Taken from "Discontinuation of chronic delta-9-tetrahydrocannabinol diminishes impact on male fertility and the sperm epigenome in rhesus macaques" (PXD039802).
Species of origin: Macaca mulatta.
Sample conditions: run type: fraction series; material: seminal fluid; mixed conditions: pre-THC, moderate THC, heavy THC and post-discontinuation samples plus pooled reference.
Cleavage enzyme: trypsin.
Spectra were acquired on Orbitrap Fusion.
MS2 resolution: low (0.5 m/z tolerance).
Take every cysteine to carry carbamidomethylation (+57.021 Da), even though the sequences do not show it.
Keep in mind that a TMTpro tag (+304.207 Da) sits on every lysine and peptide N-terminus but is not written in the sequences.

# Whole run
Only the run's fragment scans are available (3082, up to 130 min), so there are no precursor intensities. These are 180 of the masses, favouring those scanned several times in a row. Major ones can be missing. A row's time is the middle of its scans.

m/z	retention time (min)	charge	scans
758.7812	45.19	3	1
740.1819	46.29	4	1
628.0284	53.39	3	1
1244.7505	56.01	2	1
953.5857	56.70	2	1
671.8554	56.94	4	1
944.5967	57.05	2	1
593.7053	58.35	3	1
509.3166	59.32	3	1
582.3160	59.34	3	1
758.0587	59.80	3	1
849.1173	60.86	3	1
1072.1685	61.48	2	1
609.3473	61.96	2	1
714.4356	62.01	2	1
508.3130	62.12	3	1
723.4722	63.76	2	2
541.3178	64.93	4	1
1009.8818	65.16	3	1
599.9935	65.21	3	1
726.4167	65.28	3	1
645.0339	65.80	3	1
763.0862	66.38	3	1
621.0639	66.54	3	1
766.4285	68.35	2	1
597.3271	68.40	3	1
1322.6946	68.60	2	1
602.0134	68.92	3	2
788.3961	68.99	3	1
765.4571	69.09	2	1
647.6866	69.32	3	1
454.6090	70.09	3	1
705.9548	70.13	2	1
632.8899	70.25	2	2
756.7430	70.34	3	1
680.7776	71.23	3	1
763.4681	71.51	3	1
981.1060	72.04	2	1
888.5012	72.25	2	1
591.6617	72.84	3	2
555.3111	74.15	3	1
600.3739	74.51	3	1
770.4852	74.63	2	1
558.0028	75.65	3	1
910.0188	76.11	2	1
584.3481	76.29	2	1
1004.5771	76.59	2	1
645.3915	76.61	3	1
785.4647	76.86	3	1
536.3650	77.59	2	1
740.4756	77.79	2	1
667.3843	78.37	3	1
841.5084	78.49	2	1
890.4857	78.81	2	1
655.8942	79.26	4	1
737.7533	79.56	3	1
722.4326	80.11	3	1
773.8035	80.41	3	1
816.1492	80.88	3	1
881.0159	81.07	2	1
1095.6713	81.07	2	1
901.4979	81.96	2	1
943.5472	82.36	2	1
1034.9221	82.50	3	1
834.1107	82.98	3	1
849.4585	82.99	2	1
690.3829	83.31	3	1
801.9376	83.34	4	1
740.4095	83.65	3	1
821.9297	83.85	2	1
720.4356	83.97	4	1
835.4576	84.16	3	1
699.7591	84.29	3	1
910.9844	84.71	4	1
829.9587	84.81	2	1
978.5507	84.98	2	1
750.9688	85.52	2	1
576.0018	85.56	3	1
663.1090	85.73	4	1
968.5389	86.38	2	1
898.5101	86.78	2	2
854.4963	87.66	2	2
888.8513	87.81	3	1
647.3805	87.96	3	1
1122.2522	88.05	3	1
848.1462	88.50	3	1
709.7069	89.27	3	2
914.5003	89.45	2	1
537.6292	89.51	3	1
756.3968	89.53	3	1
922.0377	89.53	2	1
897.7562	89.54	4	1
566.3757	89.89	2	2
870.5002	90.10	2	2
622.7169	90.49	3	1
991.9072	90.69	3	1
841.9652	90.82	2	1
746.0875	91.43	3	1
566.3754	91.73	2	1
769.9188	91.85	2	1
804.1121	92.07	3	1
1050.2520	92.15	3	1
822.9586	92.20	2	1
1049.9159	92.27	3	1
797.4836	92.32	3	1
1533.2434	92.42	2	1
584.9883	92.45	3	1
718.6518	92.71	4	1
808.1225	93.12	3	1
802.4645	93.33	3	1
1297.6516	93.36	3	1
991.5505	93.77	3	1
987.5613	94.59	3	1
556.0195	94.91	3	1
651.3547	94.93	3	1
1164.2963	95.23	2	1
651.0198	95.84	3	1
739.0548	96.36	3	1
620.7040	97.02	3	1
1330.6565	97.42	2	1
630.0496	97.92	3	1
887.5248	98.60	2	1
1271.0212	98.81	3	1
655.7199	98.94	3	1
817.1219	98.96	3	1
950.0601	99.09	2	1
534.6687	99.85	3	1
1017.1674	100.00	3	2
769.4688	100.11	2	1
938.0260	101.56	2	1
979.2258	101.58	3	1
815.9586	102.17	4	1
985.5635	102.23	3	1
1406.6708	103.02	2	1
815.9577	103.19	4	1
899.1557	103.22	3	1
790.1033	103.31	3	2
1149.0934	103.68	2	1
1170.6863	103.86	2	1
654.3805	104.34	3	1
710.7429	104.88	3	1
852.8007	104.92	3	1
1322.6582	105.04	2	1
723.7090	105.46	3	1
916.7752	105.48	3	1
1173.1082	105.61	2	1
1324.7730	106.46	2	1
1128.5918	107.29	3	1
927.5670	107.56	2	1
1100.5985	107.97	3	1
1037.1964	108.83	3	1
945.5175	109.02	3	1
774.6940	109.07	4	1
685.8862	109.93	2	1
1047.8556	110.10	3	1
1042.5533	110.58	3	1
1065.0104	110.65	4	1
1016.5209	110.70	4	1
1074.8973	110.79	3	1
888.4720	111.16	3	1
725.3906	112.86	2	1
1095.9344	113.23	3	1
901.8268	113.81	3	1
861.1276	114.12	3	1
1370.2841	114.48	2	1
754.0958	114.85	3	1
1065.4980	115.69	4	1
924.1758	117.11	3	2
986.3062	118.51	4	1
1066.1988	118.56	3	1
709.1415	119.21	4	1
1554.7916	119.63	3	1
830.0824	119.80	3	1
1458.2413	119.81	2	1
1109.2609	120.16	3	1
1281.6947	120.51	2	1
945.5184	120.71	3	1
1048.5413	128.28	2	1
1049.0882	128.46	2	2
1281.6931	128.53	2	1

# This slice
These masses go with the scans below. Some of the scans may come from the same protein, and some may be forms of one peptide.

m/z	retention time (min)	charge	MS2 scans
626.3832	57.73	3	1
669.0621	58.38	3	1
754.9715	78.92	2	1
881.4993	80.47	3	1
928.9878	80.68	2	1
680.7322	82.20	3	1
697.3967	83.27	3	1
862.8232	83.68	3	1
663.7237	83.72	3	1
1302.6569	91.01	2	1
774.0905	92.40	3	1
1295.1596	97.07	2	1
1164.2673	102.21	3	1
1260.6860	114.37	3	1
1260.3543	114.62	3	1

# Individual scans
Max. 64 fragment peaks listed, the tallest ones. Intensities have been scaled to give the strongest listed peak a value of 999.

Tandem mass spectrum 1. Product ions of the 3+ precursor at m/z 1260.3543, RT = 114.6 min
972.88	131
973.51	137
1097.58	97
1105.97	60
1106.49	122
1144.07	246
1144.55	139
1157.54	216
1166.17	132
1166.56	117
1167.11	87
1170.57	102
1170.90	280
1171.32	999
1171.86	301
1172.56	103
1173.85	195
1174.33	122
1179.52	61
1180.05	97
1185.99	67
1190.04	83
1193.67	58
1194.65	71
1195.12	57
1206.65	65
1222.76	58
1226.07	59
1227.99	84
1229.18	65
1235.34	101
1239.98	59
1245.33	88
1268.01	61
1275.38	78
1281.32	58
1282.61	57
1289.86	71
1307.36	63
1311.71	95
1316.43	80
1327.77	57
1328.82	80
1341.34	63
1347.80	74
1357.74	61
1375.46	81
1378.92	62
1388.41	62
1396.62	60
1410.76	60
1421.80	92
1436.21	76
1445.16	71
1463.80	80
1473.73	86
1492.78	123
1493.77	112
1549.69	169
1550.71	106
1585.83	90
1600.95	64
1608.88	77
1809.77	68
Rank 1: AYYHLLEQVAPKGDEEGIPAVVIDMSGLR, probability 90%
Protein: Lymphocyte cytosolic protein 1 (LCP1, F7HQU5)
Peak assignments:
1157.54  y11
1327.77  y13
1585.83  y15
1144.07  y19^2+
1180.05  y20^2+
1357.74  y23^2+
1194.65  b7
1421.80  b9
1492.78  b10
1097.58  b14^2+
1311.71  b18^2+
1608.88  b24^2+
1493.77  b10 iso1

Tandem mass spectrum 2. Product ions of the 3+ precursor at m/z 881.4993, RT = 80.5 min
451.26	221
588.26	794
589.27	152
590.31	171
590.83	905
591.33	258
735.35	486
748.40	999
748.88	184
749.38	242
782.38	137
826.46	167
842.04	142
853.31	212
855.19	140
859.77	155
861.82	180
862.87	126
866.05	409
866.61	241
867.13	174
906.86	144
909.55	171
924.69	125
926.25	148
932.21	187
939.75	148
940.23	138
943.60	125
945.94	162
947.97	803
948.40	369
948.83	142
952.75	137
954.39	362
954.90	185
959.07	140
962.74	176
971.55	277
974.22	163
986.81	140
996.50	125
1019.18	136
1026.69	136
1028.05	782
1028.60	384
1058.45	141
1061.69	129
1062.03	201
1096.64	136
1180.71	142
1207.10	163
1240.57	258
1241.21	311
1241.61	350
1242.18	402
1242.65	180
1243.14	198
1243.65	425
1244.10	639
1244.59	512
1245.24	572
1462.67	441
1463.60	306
Rank 1: PADFPQWNSDKPSLK, probability 99%
Protein: Iduronate 2-sulfatase (IDS, H9FTX2)
Peak assignments:
451.26  y1
748.40  y4
1180.71  y5
590.83  y5^2+
748.88  y8^2+
842.04  y9^2+
954.39  y11^2+
1028.05  y12^2+
588.26  b3
735.35  b4
1462.67  b10
947.97  b11^2+
996.50  b12^2+
1096.64  b14^2+
1019.18  y12-H2O^2+
589.27  b3 iso1
1463.60  b10 iso1

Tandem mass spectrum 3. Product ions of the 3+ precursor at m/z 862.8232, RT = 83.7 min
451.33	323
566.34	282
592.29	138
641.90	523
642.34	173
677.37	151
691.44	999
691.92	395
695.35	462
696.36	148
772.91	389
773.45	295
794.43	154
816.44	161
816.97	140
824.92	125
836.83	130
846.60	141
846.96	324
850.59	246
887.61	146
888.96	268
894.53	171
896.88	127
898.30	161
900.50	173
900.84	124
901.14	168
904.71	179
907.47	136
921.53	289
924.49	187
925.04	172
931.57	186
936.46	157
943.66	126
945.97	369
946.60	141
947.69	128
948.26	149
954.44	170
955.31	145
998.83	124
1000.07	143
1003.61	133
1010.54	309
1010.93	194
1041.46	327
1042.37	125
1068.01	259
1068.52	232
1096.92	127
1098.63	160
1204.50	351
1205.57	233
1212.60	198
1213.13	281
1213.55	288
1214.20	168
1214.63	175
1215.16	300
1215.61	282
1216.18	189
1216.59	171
Rank 1: KIEFGVVYSCVEDK via the M+1 peak, probability 99%
Protein: Inositol-1-monophosphatase (IMPA1, A0A1D5R7P5)
Peak assignments:
451.33  y1
566.34  y2
695.35  y3
794.43  y4
954.44  y5
1041.46  y6
1204.50  y7
925.04  y13^2+
850.59  b2
641.90  b6^2+
691.44  b7^2+
772.91  b8^2+
816.44  b9^2+
945.97  b11^2+
1010.54  b12^2+
1068.01  b13^2+
677.37  y3-H2O
936.46  y5-H2O
887.61  b10-H2O^2+
696.36  y3 iso1
1042.37  y6 iso1
1205.57  y7 iso1

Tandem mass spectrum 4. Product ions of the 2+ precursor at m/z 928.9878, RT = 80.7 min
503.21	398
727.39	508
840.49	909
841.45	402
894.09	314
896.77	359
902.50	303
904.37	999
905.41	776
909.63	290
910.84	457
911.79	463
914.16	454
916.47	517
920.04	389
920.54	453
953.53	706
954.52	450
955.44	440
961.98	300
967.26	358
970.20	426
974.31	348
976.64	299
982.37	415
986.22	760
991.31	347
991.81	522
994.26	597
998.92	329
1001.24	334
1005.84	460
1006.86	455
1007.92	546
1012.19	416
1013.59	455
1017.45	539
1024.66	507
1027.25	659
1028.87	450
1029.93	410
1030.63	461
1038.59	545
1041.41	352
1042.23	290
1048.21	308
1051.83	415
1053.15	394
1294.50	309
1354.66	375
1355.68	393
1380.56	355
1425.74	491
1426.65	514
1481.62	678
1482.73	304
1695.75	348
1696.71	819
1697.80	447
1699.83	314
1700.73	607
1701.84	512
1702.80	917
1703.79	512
Rank 1: ATSYLIGCAIAPCR, probability 99%
Protein: Cysteine-rich secretory protein 1 (CRISP1, Q9XSD3)
Peak assignments:
503.21  y4
904.37  y8
1017.45  y9
1380.56  y12
1481.62  y13
727.39  b4
840.49  b5
953.53  b6
1354.66  b10
1425.74  b11
920.04  parent-H2O^2+
841.45  b5 iso1
954.52  b6 iso1
1355.68  b10 iso1
1426.65  b11 iso1
1482.73  y13 iso1

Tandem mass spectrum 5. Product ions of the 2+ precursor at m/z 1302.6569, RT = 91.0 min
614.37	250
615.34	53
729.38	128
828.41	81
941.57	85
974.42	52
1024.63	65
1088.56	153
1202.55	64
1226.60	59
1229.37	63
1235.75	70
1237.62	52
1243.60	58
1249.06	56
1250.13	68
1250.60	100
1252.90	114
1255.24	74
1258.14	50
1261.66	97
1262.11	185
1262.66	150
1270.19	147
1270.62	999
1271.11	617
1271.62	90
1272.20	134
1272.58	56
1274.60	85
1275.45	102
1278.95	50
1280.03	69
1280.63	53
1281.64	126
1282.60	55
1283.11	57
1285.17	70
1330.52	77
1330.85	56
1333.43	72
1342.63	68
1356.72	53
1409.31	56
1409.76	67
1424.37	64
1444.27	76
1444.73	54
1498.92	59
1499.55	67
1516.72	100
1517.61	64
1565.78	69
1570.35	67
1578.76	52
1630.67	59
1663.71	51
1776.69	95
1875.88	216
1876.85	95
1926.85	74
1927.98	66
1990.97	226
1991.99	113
Rank 1: FNSGTYNNQWM[Oxidation]IVDYK, probability 99%
Protein: Phospholipase B-like (PLBD2, A0A5F7ZMA3)
Peak assignments:
614.37  y2
729.38  y3
828.41  y4
941.57  y5
1274.60  y7
1630.67  y10
974.42  b6
1202.55  b8
1330.52  b9
1663.71  b11
1776.69  b12
1875.88  b13
1990.97  b14
1088.56  y6 or b7
1516.72  y9 or b10
615.34  y2 iso1
1876.85  b13 iso1
1991.99  b14 iso1

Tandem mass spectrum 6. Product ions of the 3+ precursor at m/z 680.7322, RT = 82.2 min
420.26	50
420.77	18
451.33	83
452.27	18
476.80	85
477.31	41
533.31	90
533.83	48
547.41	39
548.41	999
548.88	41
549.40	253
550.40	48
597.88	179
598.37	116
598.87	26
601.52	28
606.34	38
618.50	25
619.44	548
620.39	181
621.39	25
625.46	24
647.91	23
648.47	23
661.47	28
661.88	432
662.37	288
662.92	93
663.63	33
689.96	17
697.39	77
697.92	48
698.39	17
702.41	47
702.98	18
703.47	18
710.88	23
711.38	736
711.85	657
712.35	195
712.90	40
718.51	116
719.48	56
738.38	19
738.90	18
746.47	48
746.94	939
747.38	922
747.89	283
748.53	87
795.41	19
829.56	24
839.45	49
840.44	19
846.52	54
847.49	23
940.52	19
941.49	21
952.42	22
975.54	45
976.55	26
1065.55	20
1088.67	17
Rank 1: AYYHLLEQVAPK, probability 99%
Protein: Lymphocyte cytosolic protein 1 (LCP1, F7HQU5)
Peak assignments:
451.33  y1
548.41  y2
619.44  y3
718.51  y4
846.52  y5
975.54  y6
1088.67  y7
702.41  b3
839.45  b4
420.26  b4^2+
476.80  b5^2+
533.31  b6^2+
597.88  b7^2+
661.88  b8^2+
711.38  b9^2+
746.94  b10^2+
829.56  y5-NH3
452.27  y1 iso1
620.39  y3 iso1
719.48  y4 iso1
840.44  b4 iso1
847.49  y5 iso1
976.55  y6 iso1

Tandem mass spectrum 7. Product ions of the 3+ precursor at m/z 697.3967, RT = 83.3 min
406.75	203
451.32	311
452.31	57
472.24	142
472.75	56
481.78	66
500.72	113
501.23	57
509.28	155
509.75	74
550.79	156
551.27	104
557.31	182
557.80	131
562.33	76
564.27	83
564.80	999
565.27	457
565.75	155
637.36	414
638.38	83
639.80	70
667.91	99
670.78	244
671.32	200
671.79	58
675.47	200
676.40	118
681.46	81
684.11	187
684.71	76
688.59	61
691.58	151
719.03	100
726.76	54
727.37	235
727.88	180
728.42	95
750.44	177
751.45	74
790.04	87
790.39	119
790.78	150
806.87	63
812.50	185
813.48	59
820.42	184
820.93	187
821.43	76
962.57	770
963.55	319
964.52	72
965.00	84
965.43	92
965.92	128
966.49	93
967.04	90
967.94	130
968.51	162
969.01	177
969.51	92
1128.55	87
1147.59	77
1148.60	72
Rank 1: SGLLHMGQPDLWK, probability 99%
Protein: Phospholipase B-like (PLBD2, A0A5F7ZMA3)
Peak assignments:
451.32  y1
637.36  y2
750.44  y3
962.57  y5
481.78  y5^2+
1147.59  y7
639.80  y8^2+
562.33  b3
675.47  b4
812.50  b5
406.75  b5^2+
472.24  b6^2+
500.72  b7^2+
1128.55  b8
564.80  b8^2+
670.78  b10^2+
727.37  b11^2+
820.42  b12^2+
691.58  parent-H2O^3+
452.31  y1 iso1
638.38  y2 iso1
751.45  y3 iso1
813.48  b5 iso1
963.55  y5 iso1

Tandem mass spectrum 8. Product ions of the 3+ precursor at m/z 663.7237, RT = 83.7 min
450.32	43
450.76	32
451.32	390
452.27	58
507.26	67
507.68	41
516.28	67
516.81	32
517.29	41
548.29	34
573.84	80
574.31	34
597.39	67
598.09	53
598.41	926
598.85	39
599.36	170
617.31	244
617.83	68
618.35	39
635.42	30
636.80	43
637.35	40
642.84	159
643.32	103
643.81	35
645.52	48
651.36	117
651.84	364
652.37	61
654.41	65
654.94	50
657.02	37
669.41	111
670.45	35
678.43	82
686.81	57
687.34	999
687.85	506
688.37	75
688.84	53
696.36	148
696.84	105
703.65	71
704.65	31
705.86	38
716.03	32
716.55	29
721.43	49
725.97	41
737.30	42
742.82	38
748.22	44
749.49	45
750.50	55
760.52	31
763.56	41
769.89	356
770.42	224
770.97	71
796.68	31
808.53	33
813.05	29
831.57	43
Rank 1: LVVQSSIDSSAFK, probability 99%
Protein: Mast/stem cell growth factor receptor (KIT, F6V858)
Peak assignments:
451.32  y1
598.41  y2
669.41  y3
687.34  y10^2+
831.57  b5
617.31  b9^2+
696.36  b11^2+
769.89  b12^2+
651.36  y3-H2O
678.43  y10-H2O^2+
651.84  b10-H2O^2+
452.27  y1 iso1
670.45  y3 iso1

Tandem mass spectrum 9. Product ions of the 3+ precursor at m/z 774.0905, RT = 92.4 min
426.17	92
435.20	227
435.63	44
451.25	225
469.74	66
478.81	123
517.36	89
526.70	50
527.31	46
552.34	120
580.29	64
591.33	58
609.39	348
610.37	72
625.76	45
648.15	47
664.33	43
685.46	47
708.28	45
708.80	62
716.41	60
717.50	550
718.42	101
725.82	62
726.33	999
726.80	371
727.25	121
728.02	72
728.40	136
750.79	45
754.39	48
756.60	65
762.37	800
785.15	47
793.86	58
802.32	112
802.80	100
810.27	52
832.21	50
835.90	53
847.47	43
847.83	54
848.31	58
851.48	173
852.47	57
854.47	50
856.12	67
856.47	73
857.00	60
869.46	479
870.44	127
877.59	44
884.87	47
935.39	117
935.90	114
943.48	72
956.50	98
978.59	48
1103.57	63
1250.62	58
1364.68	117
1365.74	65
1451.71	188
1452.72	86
Rank 1: IVSLPECFNSPYGTK, probability 99%
Protein: Omega-amidase NIT2 (NIT2, A0A1D5QLX2)
Peak assignments:
451.25  y1
552.34  y2
609.39  y3
869.46  y5
435.20  y5^2+
956.50  y6
478.81  y6^2+
802.32  y11^2+
517.36  b2
717.50  b4
1103.57  b7
1250.62  b8
625.76  b8^2+
1364.68  b9
1451.71  b10
726.33  b10^2+
856.47  b12^2+
884.87  b13^2+
935.39  b14^2+
591.33  y3-H2O
851.48  y5-H2O
847.47  b12-H2O^2+
610.37  y3 iso1
718.42  b4 iso1
870.44  y5 iso1
1365.74  b9 iso1
1452.72  b10 iso1

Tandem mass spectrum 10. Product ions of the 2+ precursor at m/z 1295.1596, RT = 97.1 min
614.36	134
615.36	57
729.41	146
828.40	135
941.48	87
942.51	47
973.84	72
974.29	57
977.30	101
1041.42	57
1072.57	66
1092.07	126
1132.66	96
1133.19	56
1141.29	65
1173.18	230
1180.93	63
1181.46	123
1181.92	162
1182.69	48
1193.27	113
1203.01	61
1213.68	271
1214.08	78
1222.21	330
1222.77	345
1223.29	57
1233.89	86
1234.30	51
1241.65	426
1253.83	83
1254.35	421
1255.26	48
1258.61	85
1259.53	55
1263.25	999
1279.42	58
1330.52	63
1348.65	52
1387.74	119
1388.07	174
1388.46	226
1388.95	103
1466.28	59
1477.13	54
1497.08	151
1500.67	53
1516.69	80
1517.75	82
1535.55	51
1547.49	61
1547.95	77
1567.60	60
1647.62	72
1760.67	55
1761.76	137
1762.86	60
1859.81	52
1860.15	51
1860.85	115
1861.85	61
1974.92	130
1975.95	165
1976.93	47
Rank 1: FNSGTYNNQWMIVDYK via the M+1 peak, probability 99%
Protein: Phospholipase B-like (PLBD2, A0A5F7ZMA3)
Peak assignments:
614.36  y2
729.41  y3
828.40  y4
941.48  y5
1072.57  y6
1258.61  y7
1500.67  y9
974.29  b6
1330.52  b9
1516.69  b10
1647.62  b11
1859.81  b13
1974.92  b14
1241.65  y7-NH3
1860.85  y12-H2O
615.36  y2 iso1
942.51  y5 iso1
1259.53  y7 iso1
1517.75  b10 iso1
1975.95  b14 iso1

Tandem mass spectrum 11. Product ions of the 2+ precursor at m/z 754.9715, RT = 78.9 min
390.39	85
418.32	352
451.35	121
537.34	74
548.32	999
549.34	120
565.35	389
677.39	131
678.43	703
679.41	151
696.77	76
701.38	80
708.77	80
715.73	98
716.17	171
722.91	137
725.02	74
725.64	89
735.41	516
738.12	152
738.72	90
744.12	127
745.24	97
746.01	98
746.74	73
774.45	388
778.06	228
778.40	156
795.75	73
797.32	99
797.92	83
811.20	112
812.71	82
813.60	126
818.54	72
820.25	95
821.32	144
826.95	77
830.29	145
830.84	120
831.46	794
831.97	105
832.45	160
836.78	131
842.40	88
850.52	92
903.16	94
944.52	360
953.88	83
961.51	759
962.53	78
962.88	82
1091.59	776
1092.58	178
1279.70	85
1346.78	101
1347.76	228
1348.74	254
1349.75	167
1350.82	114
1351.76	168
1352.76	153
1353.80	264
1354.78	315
Rank 1: no reliable match

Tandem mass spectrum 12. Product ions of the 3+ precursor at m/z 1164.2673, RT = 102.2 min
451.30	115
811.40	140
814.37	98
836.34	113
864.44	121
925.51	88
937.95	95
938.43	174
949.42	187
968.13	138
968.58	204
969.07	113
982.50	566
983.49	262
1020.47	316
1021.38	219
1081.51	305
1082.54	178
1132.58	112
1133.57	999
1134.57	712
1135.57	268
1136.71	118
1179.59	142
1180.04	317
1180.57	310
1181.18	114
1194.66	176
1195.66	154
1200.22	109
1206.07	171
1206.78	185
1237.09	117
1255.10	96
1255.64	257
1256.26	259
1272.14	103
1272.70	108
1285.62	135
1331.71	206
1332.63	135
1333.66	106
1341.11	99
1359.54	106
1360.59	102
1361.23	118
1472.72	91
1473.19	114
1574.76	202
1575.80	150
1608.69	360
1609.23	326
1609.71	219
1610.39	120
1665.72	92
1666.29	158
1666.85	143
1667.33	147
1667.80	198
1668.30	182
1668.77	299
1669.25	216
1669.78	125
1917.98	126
Rank 1: NQECIALPENICGIGWHLVGNSCLK, probability 99%
Protein: Attractin (ATRN, F6X837)
Peak assignments:
451.30  y1
811.40  y4
925.51  y5
982.50  y6
1081.51  y7
1194.66  y8
1331.71  y9
1574.76  y11
1180.04  y18^2+
1272.14  y20^2+
1473.19  y23^2+
836.34  b4
949.42  b5
1020.47  b6
1133.57  b7
1359.54  b9
1206.07  b18^2+
1255.64  b19^2+
1341.11  b21^2+
983.49  y6 iso1
1021.38  b6 iso1
1082.54  y7 iso1
1134.57  b7 iso1
1195.66  y8 iso1
1332.63  y9 iso1
1360.59  b9 iso1
1575.80  y11 iso1

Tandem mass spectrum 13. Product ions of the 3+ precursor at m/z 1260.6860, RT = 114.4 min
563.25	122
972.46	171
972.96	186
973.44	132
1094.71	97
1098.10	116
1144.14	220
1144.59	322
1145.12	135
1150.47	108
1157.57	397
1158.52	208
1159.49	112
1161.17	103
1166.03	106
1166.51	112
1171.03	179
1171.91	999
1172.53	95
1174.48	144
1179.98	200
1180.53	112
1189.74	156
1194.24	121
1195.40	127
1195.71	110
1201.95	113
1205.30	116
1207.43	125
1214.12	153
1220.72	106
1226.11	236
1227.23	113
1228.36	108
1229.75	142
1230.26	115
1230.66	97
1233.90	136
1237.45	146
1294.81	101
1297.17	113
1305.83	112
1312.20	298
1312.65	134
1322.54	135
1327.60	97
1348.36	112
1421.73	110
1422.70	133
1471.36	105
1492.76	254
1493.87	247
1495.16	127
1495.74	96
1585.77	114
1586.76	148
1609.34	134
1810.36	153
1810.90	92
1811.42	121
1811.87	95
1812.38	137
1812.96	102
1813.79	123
Rank 1: AYYHLLEQ[Deamidated]VAPKGDEEGIPAVVIDMSGLR, probability 50% or AYYHLLEQVAPKGDEEGIPAVVIDMSGLR via the M+1 peak, probability 40%
A deamidated peptide is hard to tell from a heavier isotope of the unmodified one.
Protein: Lymphocyte cytosolic protein 1 (LCP1, F7HQU5)
Peak assignments (first sequence):
563.25  y5
1157.57  y11
1327.60  y13
1585.77  y15
1144.59  y19^2+
1179.98  y20^2+
1471.36  y25^2+
1422.70  b9
1098.10  b14^2+
1312.20  b18^2+
1495.16  b22^2+
1609.34  b24^2+
972.46  y9-NH3
1158.52  y11 iso1

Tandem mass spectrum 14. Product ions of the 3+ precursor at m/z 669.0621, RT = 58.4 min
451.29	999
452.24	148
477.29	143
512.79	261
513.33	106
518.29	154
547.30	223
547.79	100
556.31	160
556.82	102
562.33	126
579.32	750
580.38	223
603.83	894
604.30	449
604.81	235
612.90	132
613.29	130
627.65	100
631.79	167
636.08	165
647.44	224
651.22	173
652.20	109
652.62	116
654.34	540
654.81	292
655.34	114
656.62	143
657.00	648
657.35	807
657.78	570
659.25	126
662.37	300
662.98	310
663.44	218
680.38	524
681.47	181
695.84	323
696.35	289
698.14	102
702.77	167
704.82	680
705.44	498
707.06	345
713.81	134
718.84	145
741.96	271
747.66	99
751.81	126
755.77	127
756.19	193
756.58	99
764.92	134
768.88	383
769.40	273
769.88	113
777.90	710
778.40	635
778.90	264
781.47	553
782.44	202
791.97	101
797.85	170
Rank 1: NHNAVLASLTTQK, probability 99%
Protein: Attractin (ATRN, F6X837)
Peak assignments:
451.29  y1
579.32  y2
680.38  y3
781.47  y4
477.29  b6^2+
512.79  b7^2+
612.90  b9^2+
777.90  b12^2+
556.31  b2 or b8^2+
452.24  y1 iso1
580.38  y2 iso1
681.47  y3 iso1
782.44  y4 iso1

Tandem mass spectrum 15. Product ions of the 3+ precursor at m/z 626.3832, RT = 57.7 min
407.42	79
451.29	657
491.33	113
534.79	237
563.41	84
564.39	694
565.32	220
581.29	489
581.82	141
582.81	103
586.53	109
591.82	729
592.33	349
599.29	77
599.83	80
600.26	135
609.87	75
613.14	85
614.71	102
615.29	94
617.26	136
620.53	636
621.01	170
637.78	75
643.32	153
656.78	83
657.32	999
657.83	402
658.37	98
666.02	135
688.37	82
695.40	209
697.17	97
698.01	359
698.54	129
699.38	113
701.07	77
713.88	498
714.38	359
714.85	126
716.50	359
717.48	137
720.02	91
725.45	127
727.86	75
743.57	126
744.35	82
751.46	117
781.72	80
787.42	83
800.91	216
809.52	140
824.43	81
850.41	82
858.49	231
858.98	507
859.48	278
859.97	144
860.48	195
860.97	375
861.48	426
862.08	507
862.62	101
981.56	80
Rank 1: RGVVPPASNMLK, probability 99%
Protein: Cysteine-rich secretory protein 1 (CRISP1, Q9XSD3)
Peak assignments:
451.29  y1
564.39  y2
695.40  y3
809.52  y4
581.29  y8^2+
617.26  b3
716.50  b4
407.42  b5^2+
981.56  b7
491.33  b7^2+
534.79  b8^2+
591.82  b9^2+
657.32  b10^2+
713.88  b11^2+
599.29  b3-H2O
698.54  b4-H2O
620.53  parent-H2O^3+
565.32  y2 iso1
717.48  b4 iso1

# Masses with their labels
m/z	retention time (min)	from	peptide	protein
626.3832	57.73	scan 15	RGVVPPASNMLK	CRISP1
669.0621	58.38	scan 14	NHNAVLASLTTQK	ATRN
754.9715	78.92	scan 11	not assigned	-
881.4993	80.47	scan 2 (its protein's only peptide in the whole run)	PADFPQWNSDKPSLK	IDS (rests on one peptide)
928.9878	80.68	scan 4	ATSYLIGCAIAPCR	CRISP1
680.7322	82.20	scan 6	AYYHLLEQVAPK	LCP1
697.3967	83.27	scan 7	SGLLHMGQPDLWK	PLBD2
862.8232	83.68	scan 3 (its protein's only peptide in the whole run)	KIEFGVVYSCVEDK via the M+1 peak	IMPA1 (rests on one peptide)
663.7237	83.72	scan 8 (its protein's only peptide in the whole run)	LVVQSSIDSSAFK	KIT (rests on one peptide)
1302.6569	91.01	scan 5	FNSGTYNNQWM[Oxidation]IVDYK	PLBD2
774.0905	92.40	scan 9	IVSLPECFNSPYGTK	NIT2
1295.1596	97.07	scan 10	FNSGTYNNQWMIVDYK via the M+1 peak	PLBD2
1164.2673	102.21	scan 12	NQECIALPENICGIGWHLVGNSCLK	ATRN
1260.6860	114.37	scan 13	AYYHLLEQ[Deamidated]VAPKGDEEGIPAVVIDMSGLR (uncertain)	LCP1
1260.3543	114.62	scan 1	AYYHLLEQVAPKGDEEGIPAVVIDMSGLR	LCP1

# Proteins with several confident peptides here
- Scans 1, 6 and 13: 2 peptides of Lymphocyte cytosolic protein 1 (LCP1, F7HQU5). These scans cover residues 307-335 of its 636 residues.
- Scans 4 and 15: 2 peptides of Cysteine-rich secretory protein 1 (CRISP1, Q9XSD3). These scans cover residues 53-64 and 149-162 of its 249 residues.
- Scans 5, 7 and 10: 2 peptides of Phospholipase B-like (PLBD2, A0A5F7ZMA3). These scans cover residues 369-384 and 568-580 of its 653 residues.
- Scans 12 and 14: 2 peptides of Attractin (ATRN, F6X837). These scans cover residues 778-802 and 819-831 of its 1430 residues.